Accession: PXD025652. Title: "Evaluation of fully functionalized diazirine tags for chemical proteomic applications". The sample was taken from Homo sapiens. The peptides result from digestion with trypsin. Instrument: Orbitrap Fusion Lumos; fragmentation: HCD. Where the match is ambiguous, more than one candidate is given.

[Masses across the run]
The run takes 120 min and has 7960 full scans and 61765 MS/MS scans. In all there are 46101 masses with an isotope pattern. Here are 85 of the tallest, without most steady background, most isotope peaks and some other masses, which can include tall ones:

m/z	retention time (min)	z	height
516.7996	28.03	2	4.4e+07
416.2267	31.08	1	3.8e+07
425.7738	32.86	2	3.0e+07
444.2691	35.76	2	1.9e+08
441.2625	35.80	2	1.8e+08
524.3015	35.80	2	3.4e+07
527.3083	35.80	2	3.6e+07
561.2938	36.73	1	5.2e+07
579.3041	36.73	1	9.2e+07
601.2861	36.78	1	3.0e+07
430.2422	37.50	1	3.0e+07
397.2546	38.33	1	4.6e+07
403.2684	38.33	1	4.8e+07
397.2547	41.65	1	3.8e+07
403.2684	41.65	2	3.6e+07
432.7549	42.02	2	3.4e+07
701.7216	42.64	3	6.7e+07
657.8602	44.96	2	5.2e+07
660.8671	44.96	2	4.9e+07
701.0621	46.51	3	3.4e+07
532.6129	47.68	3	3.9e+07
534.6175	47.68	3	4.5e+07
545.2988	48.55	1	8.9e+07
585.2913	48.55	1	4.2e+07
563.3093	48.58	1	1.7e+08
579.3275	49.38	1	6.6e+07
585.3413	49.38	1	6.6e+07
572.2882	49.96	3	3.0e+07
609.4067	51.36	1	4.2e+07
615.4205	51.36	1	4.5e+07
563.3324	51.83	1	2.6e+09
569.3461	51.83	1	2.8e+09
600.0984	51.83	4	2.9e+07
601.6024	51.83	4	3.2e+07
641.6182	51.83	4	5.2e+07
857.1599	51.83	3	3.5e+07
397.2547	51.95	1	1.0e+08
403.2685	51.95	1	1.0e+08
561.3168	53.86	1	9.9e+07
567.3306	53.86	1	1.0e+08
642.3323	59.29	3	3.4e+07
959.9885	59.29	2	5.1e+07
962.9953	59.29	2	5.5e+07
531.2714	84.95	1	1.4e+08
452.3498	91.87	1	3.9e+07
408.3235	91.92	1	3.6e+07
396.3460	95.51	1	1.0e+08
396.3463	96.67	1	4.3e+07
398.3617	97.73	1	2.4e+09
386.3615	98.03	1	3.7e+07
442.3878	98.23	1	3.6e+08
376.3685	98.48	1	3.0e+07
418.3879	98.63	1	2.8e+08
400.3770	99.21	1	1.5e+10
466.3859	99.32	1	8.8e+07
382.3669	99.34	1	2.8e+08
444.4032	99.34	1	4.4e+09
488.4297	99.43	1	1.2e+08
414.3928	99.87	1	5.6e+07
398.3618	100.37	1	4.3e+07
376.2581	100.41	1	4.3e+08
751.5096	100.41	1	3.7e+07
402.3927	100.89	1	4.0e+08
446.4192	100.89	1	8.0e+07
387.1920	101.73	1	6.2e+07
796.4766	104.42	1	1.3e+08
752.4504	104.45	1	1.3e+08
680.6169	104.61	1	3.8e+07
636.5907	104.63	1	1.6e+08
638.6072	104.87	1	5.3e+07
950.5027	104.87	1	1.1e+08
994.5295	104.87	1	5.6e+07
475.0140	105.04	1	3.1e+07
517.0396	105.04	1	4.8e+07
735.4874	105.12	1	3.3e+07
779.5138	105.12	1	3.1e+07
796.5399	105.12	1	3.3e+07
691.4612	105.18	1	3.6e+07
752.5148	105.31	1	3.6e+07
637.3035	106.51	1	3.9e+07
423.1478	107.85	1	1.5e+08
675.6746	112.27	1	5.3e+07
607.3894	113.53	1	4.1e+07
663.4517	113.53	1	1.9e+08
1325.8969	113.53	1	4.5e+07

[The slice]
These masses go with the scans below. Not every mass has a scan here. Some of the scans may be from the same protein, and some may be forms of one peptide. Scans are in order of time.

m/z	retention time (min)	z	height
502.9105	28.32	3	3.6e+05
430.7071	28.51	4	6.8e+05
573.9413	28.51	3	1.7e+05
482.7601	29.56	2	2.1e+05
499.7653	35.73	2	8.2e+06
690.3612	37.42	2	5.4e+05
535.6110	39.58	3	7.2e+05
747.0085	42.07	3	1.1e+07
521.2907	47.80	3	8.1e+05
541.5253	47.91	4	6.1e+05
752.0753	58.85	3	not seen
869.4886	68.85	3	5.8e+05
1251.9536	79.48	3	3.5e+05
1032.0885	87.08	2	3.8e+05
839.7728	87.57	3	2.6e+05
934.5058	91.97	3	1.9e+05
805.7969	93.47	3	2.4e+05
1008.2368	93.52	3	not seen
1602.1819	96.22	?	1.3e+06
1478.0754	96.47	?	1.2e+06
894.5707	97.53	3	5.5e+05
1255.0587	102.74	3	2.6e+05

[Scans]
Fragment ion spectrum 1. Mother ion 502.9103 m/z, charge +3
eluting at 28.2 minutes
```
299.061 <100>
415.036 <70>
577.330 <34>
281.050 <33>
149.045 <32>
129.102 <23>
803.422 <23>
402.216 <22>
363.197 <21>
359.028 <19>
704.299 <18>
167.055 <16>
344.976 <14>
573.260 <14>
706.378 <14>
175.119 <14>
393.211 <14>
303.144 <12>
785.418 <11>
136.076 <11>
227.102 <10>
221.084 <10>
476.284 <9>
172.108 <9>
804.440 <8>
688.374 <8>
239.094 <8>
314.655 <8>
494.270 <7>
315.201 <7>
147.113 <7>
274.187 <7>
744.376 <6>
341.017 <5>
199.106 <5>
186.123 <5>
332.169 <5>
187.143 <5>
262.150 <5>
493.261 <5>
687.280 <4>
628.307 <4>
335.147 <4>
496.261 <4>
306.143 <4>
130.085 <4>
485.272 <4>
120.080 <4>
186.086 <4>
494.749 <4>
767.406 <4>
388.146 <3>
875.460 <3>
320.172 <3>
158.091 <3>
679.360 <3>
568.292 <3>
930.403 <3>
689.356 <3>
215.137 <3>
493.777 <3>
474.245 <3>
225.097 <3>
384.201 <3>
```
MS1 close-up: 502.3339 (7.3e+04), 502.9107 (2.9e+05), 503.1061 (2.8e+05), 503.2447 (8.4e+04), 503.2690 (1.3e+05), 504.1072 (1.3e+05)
Peptide: GKNASDMPETITSR (confident)
Protein: Signal peptide peptidase (HM13, Q8TCT9)
Assignments:
* 577.330 = y5
* 803.422 = y7
* 402.216 = y7++
* 363.197 = y3
* 704.299 = b7
* 573.260 = b6
* 706.378 = y6
* 175.119 = y1
* 393.211 = y7-H2O++
* 785.418 = y7-H2O
* 476.284 = y4
* 186.123 = b2
* 262.150 = y2
* 687.280 = b7-NH3
* 388.146 = internal-NASD
* 158.091 = y1-NH3
* 930.403 = b9

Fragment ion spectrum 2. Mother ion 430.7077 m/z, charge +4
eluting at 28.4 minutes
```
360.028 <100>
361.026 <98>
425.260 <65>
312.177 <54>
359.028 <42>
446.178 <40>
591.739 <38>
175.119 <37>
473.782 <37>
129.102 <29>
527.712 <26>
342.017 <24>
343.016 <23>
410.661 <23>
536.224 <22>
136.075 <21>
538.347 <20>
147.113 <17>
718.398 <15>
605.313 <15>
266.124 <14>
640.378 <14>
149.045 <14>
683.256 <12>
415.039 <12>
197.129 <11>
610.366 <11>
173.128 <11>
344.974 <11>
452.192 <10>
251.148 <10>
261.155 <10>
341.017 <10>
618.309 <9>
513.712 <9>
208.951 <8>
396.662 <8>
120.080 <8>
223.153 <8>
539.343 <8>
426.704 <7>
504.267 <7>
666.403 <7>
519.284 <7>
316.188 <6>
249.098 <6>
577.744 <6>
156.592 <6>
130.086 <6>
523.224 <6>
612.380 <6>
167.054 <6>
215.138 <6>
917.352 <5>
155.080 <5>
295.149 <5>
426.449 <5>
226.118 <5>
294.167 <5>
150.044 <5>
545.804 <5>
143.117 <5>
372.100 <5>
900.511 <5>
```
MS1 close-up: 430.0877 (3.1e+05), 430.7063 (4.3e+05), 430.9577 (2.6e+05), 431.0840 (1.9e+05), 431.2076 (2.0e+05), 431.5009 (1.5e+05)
Peptide: HQADAC(cam)HAYQIIHR (confident)
Protein: Legumain (LGMN, Q99538)
Assignments:
* 425.260 = y3
* 312.177 = y2
* 446.178 = b8++
* 591.739 = b10++
* 175.119 = y1
* 527.712 = b9++
* 410.661 = b7++
* 136.075 = Imm-Y
* 538.347 = y4
* 266.124 = b2
* 683.256 = b6
* 452.192 = b4
* 426.704 = precursor-NH3++++ isotope
* 666.403 = y5
* 519.284 = y8++
* 249.098 = b2-NH3
* 156.592 = y2++
* 523.224 = b5
* 295.149 = y2-NH3
* 426.449 = precursor-NH3++++
* 294.167 = y2-H2O
* 900.511 = y7

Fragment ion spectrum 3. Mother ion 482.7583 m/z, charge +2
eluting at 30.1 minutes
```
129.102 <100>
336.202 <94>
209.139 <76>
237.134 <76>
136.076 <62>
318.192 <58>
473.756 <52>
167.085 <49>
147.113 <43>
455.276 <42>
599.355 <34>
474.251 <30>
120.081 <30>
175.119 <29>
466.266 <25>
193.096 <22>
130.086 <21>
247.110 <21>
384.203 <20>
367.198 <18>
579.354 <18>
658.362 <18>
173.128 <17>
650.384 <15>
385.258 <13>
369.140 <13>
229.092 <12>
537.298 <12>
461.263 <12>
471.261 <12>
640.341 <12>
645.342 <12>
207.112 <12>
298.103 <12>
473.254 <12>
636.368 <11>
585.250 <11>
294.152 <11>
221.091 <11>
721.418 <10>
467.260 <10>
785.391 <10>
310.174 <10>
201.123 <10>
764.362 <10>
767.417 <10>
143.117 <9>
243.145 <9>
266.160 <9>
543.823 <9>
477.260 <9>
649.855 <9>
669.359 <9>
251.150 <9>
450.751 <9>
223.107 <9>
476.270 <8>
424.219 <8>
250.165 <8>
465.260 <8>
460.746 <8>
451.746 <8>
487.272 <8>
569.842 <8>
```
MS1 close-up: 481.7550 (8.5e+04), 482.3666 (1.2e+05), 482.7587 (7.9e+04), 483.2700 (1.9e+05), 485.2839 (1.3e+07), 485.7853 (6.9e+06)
Peptide: QDAAIVGYK (confident)
Protein: Profilin-1 (PFN1, P07737)
Assignments:
* 129.102 = y1-H2O
* 136.076 = Imm-Y
* 473.756 = precursor-H2O++
* 147.113 = y1
* 474.251 = precursor-NH3++
* 466.266 = y4
* 130.086 = y1-NH3
* 367.198 = y3
* 579.354 = y5
* 650.384 = y6
* 369.140 = b4-NH3
* 298.103 = b3-NH3
* 721.418 = y7
* 310.174 = y2

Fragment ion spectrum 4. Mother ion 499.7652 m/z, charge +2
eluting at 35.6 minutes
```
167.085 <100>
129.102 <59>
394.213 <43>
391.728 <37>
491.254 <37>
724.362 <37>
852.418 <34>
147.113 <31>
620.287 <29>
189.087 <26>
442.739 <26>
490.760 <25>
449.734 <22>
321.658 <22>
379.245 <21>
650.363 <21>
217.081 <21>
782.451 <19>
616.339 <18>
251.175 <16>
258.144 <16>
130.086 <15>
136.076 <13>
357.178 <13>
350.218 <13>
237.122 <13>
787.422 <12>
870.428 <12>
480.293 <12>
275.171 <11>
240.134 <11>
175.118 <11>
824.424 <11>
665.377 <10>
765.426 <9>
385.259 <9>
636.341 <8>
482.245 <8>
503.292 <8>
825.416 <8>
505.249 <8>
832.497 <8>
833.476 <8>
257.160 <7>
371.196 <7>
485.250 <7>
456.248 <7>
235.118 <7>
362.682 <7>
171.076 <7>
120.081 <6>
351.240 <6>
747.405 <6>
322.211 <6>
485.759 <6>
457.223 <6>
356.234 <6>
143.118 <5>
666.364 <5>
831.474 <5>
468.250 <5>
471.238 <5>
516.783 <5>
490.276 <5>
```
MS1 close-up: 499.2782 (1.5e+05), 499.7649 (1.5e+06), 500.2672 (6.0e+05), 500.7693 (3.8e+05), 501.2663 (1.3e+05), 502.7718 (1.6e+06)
Peptide: KEQTDHIK (unlikely)
Protein: Synaptonemal complex protein 2 (SYCP2, Q9BX26), if the peptide is right
Assignments:
* 129.102 = y1-H2O
* 491.254 = precursor-NH3++
* 724.362 = y6-NH3
* 852.418 = b7
* 147.113 = y1
* 490.760 = precursor-H2O++
* 379.245 = y3-H2O
* 258.144 = b2
* 130.086 = y1-NH3
* 870.428 = y7
* 240.134 = b2-H2O
* 824.424 = a7
* 371.196 = y6++
* 362.682 = y6-NH3++

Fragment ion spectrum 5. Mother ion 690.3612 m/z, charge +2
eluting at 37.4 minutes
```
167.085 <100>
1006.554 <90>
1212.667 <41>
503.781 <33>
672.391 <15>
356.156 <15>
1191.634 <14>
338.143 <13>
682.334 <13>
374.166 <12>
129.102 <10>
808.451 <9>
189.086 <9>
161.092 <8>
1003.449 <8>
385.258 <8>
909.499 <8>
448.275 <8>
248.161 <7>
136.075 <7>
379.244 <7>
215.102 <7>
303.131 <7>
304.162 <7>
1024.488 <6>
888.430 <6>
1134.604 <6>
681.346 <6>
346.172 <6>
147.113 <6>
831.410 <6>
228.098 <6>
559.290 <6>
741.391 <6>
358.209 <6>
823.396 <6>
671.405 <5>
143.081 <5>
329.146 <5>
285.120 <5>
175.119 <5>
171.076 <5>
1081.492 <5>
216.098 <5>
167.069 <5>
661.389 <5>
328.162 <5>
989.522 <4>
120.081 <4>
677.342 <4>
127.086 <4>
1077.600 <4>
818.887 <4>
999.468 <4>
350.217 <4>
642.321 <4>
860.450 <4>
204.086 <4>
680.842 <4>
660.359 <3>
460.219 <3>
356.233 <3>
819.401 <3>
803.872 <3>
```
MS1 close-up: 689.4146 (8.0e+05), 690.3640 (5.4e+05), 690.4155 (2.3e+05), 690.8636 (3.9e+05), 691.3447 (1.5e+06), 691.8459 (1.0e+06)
Peptide: STGGAPTFNVTVTK (confident)
Protein: Profilin-1 (PFN1, P07737)
Assignments:
* 1006.554 = y9
* 503.781 = y9++
* 356.156 = b5-H2O
* 1191.634 = y12
* 374.166 = b5
* 129.102 = y1-H2O
* 808.451 = y7
* 189.086 = b2
* 161.092 = a2
* 909.499 = y8
* 448.275 = y4
* 248.161 = y2
* 303.131 = b4
* 1134.604 = y11
* 681.346 = precursor-H2O++
* 346.172 = a5
* 147.113 = y1
* 228.098 = b3-H2O
* 559.290 = y11-NH3++
* 285.120 = b4-H2O
* 171.076 = b2-H2O
* 216.098 = internal-TGG
* 661.389 = y6
* 989.522 = y9-NH3
* 120.081 = Imm-F
* 1077.600 = y10
* 460.219 = internal-PTFN

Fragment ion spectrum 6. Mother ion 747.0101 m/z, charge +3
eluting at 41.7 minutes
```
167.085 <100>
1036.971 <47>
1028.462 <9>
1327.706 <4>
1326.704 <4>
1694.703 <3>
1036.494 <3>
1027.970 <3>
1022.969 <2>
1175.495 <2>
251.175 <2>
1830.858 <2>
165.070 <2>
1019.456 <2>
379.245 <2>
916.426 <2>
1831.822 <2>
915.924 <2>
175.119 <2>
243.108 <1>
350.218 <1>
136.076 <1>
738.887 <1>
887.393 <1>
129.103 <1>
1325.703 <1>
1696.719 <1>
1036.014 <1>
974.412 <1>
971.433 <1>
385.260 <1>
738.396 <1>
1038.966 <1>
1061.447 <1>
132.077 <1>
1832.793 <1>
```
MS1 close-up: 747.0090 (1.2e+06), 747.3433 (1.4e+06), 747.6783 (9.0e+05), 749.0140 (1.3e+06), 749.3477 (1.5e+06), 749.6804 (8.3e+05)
Peptide: ISDFGM(ox)SRQEDGGVYSSSGLK with an M+3 precursor (possible)
Protein: Tyrosine-protein kinase Fer (FER, P16591), if the peptide is right
Assignments:
* 136.076 = Imm-Y
* 887.393 = y17++
* 129.103 = y1-H2O
* 1832.793 = b17

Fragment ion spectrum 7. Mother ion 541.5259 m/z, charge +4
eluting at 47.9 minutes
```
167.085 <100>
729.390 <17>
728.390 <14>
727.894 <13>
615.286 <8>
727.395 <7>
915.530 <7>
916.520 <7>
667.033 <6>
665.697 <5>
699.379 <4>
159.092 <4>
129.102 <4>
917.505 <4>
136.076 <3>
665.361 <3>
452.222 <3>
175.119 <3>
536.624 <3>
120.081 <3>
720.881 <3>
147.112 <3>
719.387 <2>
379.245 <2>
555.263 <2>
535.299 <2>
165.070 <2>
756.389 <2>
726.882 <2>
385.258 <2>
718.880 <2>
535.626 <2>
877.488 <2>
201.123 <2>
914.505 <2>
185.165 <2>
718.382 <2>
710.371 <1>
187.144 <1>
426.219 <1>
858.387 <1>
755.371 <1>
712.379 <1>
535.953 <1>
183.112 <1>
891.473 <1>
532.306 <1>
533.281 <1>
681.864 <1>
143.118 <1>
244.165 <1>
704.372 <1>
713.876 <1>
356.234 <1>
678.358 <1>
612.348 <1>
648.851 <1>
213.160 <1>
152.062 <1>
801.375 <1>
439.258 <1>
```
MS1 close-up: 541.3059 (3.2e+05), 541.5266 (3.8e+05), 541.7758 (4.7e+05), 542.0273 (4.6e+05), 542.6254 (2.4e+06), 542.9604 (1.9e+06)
Peptide: GGKHWVVIVAGSNGWYNYR (probable)
Protein: Legumain (LGMN, Q99538)
Assignments:
* 615.286 = y4
* 159.092 = Imm-W
* 136.076 = Imm-Y
* 665.361 = b6
* 452.222 = y3
* 175.119 = y1
* 877.488 = b8
* 858.387 = y6
* 681.864 = b14++
* 801.375 = y5
* 439.258 = b8++

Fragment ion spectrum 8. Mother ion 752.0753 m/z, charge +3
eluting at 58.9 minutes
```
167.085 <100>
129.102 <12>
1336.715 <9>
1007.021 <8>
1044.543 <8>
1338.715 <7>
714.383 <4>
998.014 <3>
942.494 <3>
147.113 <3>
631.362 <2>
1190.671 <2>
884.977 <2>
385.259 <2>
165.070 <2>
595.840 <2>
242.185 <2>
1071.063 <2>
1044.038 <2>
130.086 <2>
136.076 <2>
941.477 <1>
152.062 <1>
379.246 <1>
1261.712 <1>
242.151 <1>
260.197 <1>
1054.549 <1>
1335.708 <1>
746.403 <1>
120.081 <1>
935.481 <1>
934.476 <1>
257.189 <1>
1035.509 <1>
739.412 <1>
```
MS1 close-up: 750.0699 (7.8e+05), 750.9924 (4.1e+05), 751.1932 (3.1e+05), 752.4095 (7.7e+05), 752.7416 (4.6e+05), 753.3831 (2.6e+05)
Peptide: KLYEN(deam)GVTDSLKSNFALLLK (possible); alternatively KSLFDDKAVEIEELTYIIK (unlikely); alternatively KLYENGVTDSLKSN(deam)FALLLK (unlikely)
Protein: Cytochrome P450 20A1 (CYP20A1, Q6UW02), if the peptide is right
Assignments for the leading candidate:
* 129.102 = y1-H2O
* 1007.021 = y18++
* 998.014 = b18++
* 147.113 = y1
* 242.185 = b2
* 130.086 = y1-NH3
* 136.076 = Imm-Y
* 941.477 = b17++
* 260.197 = y2
* 1054.549 = b19++
* 746.403 = precursor-NH3+++
* 120.081 = Imm-F

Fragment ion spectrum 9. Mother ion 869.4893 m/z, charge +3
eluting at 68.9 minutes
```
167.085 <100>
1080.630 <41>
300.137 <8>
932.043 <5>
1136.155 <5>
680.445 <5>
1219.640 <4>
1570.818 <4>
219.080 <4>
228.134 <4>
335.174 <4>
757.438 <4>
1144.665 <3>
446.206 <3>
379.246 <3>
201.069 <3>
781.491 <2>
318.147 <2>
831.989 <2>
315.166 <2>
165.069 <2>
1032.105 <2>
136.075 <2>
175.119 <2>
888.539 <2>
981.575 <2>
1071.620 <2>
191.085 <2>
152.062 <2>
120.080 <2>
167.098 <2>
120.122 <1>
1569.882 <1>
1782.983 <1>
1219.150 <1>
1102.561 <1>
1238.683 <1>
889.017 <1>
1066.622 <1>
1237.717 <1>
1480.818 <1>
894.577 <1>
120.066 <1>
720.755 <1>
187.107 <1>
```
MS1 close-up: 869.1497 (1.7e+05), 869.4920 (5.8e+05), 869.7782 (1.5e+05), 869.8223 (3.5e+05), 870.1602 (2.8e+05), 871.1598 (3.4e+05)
Peptide: TLC(cam)VHLGLLLGVGGQMQELRRVR with an M+1 precursor (possible)
Assignments:
* 175.119 = y1
* 1066.622 = y19++

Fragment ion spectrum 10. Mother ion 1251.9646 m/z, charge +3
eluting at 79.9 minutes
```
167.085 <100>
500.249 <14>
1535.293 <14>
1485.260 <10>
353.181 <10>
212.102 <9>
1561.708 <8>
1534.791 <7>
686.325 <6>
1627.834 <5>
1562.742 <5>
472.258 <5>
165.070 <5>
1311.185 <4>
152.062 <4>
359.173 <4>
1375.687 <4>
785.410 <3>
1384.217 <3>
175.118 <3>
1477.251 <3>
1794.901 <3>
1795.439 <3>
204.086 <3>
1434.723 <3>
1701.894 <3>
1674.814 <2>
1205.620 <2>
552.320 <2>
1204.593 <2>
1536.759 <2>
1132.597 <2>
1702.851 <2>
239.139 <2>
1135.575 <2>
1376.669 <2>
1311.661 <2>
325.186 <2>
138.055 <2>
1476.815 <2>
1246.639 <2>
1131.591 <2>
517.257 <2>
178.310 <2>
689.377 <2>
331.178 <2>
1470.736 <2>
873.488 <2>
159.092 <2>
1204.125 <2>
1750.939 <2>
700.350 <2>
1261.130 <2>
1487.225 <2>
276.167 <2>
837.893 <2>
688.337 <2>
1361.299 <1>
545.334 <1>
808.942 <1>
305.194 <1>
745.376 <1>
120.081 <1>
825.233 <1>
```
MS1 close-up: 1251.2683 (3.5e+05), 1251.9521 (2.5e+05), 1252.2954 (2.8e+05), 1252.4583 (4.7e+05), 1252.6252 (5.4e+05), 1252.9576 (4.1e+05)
Peptide: (fo)-IPNFWVTTFVNHPQVSALLGEEDEEALHYLTR (probable)
Protein: Protein SET (SET, Q01105)
Assignments:
* 500.249 = b4
* 1535.293 = y27++ isotope
* 1485.260 = y26++
* 353.181 = b3
* 1561.708 = y13
* 1534.791 = y27++
* 686.325 = b5
* 1627.834 = y28++
* 472.258 = a4
* 359.173 = internal-PNF
* 1375.687 = y24-NH3++
* 785.410 = b6
* 1384.217 = y24++
* 175.118 = y1
* 1434.723 = y25++
* 1674.814 = y14
* 552.320 = y4
* 1132.597 = y9 isotope
* 239.139 = b2
* 1135.575 = y20++
* 1376.669 = b24++
* 325.186 = a3
* 1131.591 = y9
* 689.377 = y5
* 873.488 = y7
* 159.092 = Imm-W
* 1204.125 = y21++
* 1261.130 = y22++
* 276.167 = y2
* 837.893 = y14++
* 688.337 = y11++
* 745.376 = internal-PNFWVT
* 120.081 = Imm-F

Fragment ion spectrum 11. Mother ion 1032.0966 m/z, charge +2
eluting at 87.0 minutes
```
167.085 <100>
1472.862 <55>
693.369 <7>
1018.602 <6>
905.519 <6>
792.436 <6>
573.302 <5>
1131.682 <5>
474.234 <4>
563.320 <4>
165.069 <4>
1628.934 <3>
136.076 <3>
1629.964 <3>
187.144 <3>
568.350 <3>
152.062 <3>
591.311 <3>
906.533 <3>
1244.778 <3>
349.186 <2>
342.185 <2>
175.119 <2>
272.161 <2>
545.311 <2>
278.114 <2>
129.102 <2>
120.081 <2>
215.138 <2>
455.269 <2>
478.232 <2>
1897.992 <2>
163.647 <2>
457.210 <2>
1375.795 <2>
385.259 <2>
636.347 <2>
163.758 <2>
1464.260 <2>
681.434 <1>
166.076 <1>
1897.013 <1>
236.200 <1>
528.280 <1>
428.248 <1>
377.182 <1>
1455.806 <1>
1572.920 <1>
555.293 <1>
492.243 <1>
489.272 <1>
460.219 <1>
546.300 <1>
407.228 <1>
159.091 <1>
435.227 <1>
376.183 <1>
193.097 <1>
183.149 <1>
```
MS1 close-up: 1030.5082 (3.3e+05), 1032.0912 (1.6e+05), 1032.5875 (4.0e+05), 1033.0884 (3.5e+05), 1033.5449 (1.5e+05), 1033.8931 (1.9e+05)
Peptide: TLGYGVPMLLLIVGGSFGLR (probable)
Protein: Cytochrome c oxidase assembly protein COX16 homolog, mitochondrial (COX16, Q9P0S2)
Assignments:
* 1472.862 = y14
* 693.369 = y7
* 1018.602 = y10
* 905.519 = y9
* 792.436 = y8
* 573.302 = b6-H2O
* 1131.682 = y11
* 474.234 = b5-H2O
* 563.320 = a6
* 1628.934 = y16
* 136.076 = Imm-Y
* 187.144 = a2
* 568.350 = internal-PMLLL
* 591.311 = b6
* 1244.778 = y12
* 342.185 = internal-PML
* 175.119 = y1
* 272.161 = b3
* 278.114 = internal-GYG
* 120.081 = Imm-F
* 215.138 = b2
* 455.269 = internal-PMLL
* 1375.795 = y13
* 636.347 = y6
* 681.434 = internal-PMLLLI
* 377.182 = internal-GYGV
* 492.243 = b5
* 407.228 = a4
* 435.227 = b4

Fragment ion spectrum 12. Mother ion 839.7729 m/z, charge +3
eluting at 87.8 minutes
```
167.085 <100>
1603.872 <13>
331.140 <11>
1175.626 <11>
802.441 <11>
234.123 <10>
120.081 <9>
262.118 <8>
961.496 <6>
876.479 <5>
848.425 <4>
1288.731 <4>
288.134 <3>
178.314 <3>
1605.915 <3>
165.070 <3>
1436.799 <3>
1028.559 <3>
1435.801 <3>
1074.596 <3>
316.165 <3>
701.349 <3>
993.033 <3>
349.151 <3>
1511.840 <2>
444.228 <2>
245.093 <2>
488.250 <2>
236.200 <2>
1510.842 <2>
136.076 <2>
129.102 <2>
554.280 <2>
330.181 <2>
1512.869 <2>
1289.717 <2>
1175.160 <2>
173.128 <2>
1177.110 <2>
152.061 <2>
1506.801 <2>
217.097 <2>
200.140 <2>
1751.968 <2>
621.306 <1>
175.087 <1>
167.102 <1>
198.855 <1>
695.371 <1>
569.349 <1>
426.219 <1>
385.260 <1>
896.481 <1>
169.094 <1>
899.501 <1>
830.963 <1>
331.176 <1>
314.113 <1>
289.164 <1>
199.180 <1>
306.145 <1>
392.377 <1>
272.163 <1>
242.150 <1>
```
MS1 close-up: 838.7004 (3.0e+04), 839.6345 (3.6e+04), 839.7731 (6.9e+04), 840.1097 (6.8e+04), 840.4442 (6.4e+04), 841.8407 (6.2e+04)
Peptide: NFSIASFFPAFITLLFFQHNR (confident)
Protein: Protein FAM8A1 (FAM8A1, Q9UBU6)
Assignments:
* 1603.872 = y13
* 331.140 = b3-H2O
* 1175.626 = y9
* 802.441 = y13++
* 234.123 = a2
* 120.081 = Imm-F
* 262.118 = b2
* 961.496 = y7
* 848.425 = y6
* 1288.731 = y10
* 288.134 = internal-ASF-H2O
* 1436.799 = y11 isotope
* 1028.559 = y17++
* 1435.801 = y11
* 1074.596 = y8
* 316.165 = internal-FPA
* 701.349 = y5
* 993.033 = y16++
* 349.151 = b3
* 444.228 = b4-H2O
* 245.093 = b2-NH3
* 554.280 = y4
* 1506.801 = y12
* 426.219 = y3
* 289.164 = y2
* 306.145 = internal-ASF

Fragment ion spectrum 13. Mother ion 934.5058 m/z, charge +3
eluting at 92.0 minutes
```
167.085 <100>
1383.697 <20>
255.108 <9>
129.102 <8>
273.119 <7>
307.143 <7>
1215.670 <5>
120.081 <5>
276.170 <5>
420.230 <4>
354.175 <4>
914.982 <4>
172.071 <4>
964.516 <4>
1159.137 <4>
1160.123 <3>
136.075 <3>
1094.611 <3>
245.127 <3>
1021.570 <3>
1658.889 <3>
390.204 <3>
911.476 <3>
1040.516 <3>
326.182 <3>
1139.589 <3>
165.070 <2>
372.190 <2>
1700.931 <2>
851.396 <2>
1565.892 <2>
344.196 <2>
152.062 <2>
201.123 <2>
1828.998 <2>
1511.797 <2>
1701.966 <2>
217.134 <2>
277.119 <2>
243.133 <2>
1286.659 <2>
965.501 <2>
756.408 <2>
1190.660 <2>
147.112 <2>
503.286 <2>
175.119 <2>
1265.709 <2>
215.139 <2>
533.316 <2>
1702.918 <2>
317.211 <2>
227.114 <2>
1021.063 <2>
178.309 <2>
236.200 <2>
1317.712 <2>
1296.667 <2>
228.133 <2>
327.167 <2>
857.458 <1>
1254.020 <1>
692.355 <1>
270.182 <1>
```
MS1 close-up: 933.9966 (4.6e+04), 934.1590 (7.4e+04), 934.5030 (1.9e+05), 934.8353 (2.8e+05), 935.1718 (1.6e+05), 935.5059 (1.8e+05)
Peptide: GNTVLEFLVGLFKPFVESYQIIC(cam)K (confident)
Protein: Dihydroxyacetone phosphate acyltransferase (GNPAT, O15228)
Assignments:
* 1383.697 = y11
* 255.108 = b3-H2O
* 129.102 = y1-H2O
* 273.119 = b3
* 307.143 = y2
* 1215.670 = y20++
* 120.081 = Imm-F
* 420.230 = y3
* 354.175 = b4-H2O
* 914.982 = y15++
* 172.071 = b2
* 964.516 = y16++
* 1159.137 = y19++
* 136.075 = Imm-Y
* 1094.611 = y18++
* 245.127 = a3
* 1021.570 = y17++ isotope
* 1658.889 = y13
* 390.204 = internal-LEF
* 911.476 = y7
* 1040.516 = y8
* 1139.589 = y9
* 372.190 = b4
* 344.196 = a4
* 1828.998 = y15
* 1511.797 = y12
* 1286.659 = y10
* 756.408 = y12++
* 147.112 = y1
* 503.286 = internal-LEFL
* 533.316 = y4
* 1021.063 = y17++
* 857.458 = b8-NH3
* 692.355 = y11++
* 270.182 = internal-LVG

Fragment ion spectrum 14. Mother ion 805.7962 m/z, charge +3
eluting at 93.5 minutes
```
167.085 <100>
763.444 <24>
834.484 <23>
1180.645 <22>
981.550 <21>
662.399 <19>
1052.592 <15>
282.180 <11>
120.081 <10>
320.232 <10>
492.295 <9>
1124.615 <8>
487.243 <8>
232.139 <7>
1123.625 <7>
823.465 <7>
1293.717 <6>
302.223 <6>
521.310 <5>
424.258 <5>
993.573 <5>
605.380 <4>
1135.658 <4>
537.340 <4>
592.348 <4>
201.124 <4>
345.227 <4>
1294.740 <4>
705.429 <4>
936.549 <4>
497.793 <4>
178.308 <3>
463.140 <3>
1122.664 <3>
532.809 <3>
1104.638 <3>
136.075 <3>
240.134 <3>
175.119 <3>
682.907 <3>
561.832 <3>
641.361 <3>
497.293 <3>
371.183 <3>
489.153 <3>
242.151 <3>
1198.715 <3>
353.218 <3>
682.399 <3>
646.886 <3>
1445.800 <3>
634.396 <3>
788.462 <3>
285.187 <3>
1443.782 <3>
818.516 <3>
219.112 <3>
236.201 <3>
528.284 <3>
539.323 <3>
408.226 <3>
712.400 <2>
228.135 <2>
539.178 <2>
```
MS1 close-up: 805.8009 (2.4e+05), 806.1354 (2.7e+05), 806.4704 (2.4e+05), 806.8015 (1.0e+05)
Peptide: LSVPAALALGSAALGAAFATGLFLGR (confident)
Protein: Catechol O-methyltransferase domain-containing protein 1 (COMTD1, Q86VU5)
Assignments:
* 763.444 = y7
* 834.484 = y8
* 1180.645 = y12
* 981.550 = y9
* 662.399 = y6
* 1052.592 = y10
* 282.180 = b3-H2O
* 120.081 = Imm-F
* 492.295 = y4
* 232.139 = y2
* 1123.625 = y11
* 1293.717 = y13
* 521.310 = b6-H2O
* 424.258 = internal-PAALA
* 605.380 = y5
* 537.340 = internal-PAALAL
* 201.124 = b2
* 345.227 = y3
* 705.429 = b8-H2O
* 1122.664 = b13
* 1104.638 = b13-H2O
* 240.134 = internal-PAA
* 175.119 = y1
* 242.151 = internal-ALG
* 353.218 = internal-PAAL
* 634.396 = b7-H2O
* 818.516 = b9-H2O
* 219.112 = internal-AF
* 539.323 = b6

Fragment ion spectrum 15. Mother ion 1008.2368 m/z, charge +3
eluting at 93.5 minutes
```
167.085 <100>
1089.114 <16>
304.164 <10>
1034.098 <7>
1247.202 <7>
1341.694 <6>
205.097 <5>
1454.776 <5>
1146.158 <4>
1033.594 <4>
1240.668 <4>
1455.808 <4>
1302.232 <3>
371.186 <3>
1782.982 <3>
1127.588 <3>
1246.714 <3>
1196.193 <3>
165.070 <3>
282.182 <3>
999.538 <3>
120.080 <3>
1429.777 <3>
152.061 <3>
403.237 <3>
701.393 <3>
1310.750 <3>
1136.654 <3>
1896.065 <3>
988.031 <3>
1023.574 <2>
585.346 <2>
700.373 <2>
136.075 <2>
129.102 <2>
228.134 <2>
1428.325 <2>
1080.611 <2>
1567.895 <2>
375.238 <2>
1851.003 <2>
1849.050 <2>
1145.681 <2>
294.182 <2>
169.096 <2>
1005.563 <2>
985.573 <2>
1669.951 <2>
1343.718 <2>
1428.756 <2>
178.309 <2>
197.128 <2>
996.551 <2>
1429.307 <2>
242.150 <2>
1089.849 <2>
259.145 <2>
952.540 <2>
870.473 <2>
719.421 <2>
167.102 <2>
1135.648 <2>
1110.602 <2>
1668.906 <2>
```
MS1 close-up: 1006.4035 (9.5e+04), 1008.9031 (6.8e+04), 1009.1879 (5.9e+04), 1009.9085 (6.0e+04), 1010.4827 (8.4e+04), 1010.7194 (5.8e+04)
Peptide: FGVVQTTLPAILNTLLTLQEAVDKYFK (confident)
Protein: Nucleoporin NDC1 (NDC1, Q9BTX1)
Assignments:
* 1089.114 = y19++
* 304.164 = b3
* 1341.694 = y11
* 205.097 = b2
* 1454.776 = y12
* 1240.668 = y10
* 1455.808 = b14
* 1302.232 = y23-NH3++
* 1782.982 = y15
* 1127.588 = y9
* 1246.714 = y22++
* 1196.193 = y21++
* 282.182 = internal-LPA
* 999.538 = y8
* 120.080 = Imm-F
* 1429.777 = b26-H2O++
* 403.237 = b4
* 1310.750 = y23++
* 1136.654 = y20-H2O++
* 1896.065 = y16
* 585.346 = y4
* 700.373 = y5
* 136.075 = Imm-Y
* 129.102 = y1-H2O
* 1080.611 = y19-NH3++
* 1567.895 = y13
* 1145.681 = y20++
* 294.182 = y2
* 996.551 = b10-H2O
* 1429.307 = y26-H2O++
* 870.473 = y7
* 1110.602 = b11-NH3
* 1668.906 = y14

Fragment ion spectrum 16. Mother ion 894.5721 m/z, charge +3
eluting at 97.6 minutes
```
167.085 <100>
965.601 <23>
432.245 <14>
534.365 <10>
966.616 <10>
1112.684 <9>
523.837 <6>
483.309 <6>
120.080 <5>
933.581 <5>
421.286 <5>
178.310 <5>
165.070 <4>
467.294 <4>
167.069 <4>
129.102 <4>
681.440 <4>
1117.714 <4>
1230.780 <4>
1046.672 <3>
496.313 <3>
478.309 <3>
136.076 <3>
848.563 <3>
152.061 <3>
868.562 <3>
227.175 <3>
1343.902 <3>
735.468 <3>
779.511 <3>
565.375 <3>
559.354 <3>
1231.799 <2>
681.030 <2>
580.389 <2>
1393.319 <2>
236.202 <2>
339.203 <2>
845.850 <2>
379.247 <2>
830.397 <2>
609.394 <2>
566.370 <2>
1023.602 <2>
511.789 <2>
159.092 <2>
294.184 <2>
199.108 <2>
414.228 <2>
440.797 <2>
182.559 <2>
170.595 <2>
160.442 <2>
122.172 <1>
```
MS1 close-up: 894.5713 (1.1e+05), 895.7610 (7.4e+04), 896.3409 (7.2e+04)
Peptide: IAPTILGLPAAVLIILFPPLLIPTSK (probable)
Protein: ATP synthase F(0) complex subunit a (MT-ATP6, P00846)
Assignments:
* 965.601 = y9
* 432.245 = y4
* 534.365 = internal-PPLLI
* 1112.684 = y10
* 483.309 = y9++
* 120.080 = Imm-F
* 421.286 = internal-PPLL
* 129.102 = y1-H2O
* 1117.714 = b12
* 1230.780 = b13
* 496.313 = b5
* 478.309 = b5-H2O
* 868.562 = y8
* 779.511 = b8
* 565.375 = internal-PAAVLI
* 339.203 = internal-GLPA
* 609.394 = b6
* 159.092 = y3-H2O++
* 414.228 = y4-H2O

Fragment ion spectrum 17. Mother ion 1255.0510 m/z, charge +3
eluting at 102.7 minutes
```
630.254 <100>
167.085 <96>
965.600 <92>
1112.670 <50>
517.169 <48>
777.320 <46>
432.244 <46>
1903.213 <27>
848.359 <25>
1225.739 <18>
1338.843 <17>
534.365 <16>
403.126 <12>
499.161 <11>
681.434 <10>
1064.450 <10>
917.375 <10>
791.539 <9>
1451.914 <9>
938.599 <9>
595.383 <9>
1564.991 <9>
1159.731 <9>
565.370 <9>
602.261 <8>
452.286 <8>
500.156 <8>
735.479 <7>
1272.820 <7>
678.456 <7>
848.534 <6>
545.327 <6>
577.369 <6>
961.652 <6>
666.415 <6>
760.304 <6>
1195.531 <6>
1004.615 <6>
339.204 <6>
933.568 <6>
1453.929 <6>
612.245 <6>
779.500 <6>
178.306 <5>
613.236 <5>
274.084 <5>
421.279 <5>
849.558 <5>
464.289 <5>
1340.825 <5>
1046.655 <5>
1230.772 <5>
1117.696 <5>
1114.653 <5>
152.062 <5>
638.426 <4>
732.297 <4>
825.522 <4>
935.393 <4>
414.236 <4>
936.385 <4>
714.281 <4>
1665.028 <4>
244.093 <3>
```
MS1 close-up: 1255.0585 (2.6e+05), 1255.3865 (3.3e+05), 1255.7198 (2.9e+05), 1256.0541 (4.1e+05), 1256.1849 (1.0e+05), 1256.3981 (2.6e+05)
Against scan 16, the neutral mass is about 1081.44 Da heavier. The peaks in common include scan 16's y4, y9 and y10.
Peptide: (fo)-MNENLFASFIAPTILGLPAAVLIILFPPLLIPTSK (probable)
Protein: ATP synthase F(0) complex subunit a (MT-ATP6, P00846)
Assignments:
* 630.254 = b5
* 965.600 = y9
* 1112.670 = y10
* 517.169 = b4
* 777.320 = b6
* 432.244 = y4
* 1903.213 = y18
* 848.359 = b7
* 1225.739 = y11
* 1338.843 = y12
* 534.365 = internal-PPLLI
* 403.126 = b3
* 499.161 = b4-H2O
* 1064.450 = b9-H2O
* 917.375 = b8-H2O
* 1451.914 = y13
* 595.383 = internal-PTILGL
* 1564.991 = y14
* 565.370 = internal-PAAVLI
* 602.261 = a5
* 452.286 = internal-PAAVL
* 545.327 = y5
* 760.304 = b6-NH3
* 1195.531 = b10
* 339.204 = internal-GLPA
* 612.245 = b5-H2O
* 613.236 = b5-NH3
* 274.084 = b2
* 421.279 = internal-PPLL
* 935.393 = b8
* 414.236 = y4-H2O
* 244.093 = internal-NE

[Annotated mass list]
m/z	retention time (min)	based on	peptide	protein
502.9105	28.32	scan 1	GKNASDMPETITSR	HM13
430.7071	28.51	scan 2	HQADAC(cam)HAYQIIHR	LGMN
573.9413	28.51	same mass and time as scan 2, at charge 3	HQADAC(cam)HAYQIIHR	LGMN
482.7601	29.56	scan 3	QDAAIVGYK	PFN1
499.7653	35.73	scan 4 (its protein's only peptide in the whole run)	KEQTDHIK (only a guess)	SYCP2, if the peptide is right (rests on one peptide)
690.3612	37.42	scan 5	STGGAPTFNVTVTK	PFN1
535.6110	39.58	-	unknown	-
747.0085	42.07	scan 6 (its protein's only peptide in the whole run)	ISDFGM(ox)SRQEDGGVYSSSGLK with an M+3 precursor (uncertain)	FER, if the peptide is right (rests on one peptide)
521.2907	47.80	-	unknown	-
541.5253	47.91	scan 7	GGKHWVVIVAGSNGWYNYR	LGMN
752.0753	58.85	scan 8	KLYEN(deam)GVTDSLKSNFALLLK (only a guess)	CYP20A1, if the peptide is right
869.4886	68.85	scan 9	TLC(cam)VHLGLLLGVGGQMQELRRVR with an M+1 precursor (uncertain)	-
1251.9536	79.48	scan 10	(fo)-IPNFWVTTFVNHPQVSALLGEEDEEALHYLTR	SET
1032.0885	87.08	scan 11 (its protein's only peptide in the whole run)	TLGYGVPMLLLIVGGSFGLR	COX16 (rests on one peptide)
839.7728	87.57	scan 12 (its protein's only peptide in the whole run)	NFSIASFFPAFITLLFFQHNR	FAM8A1 (rests on one peptide)
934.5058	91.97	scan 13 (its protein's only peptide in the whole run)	GNTVLEFLVGLFKPFVESYQIIC(cam)K	GNPAT (rests on one peptide)
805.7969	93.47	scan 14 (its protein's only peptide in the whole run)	LSVPAALALGSAALGAAFATGLFLGR	COMTD1 (rests on one peptide)
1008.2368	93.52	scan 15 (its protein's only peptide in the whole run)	FGVVQTTLPAILNTLLTLQEAVDKYFK	NDC1 (rests on one peptide)
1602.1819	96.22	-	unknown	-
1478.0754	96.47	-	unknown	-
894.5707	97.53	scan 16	IAPTILGLPAAVLIILFPPLLIPTSK	MT-ATP6
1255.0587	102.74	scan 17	(fo)-MNENLFASFIAPTILGLPAAVLIILFPPLLIPTSK	MT-ATP6

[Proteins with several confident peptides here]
- Scans 2 and 7: 2 peptides of Legumain (LGMN, Q99538). These scans cover residues 26-58 of its 433 residues.
- Scans 3 and 5: 2 peptides of Profilin-1 (PFN1, P07737). These scans cover residues 18-26 and 92-105 of its 140 residues.
- Scans 16 and 17: 2 peptides of ATP synthase F(0) complex subunit a (MT-ATP6, P00846). These scans cover residues 1-35 of its 226 residues.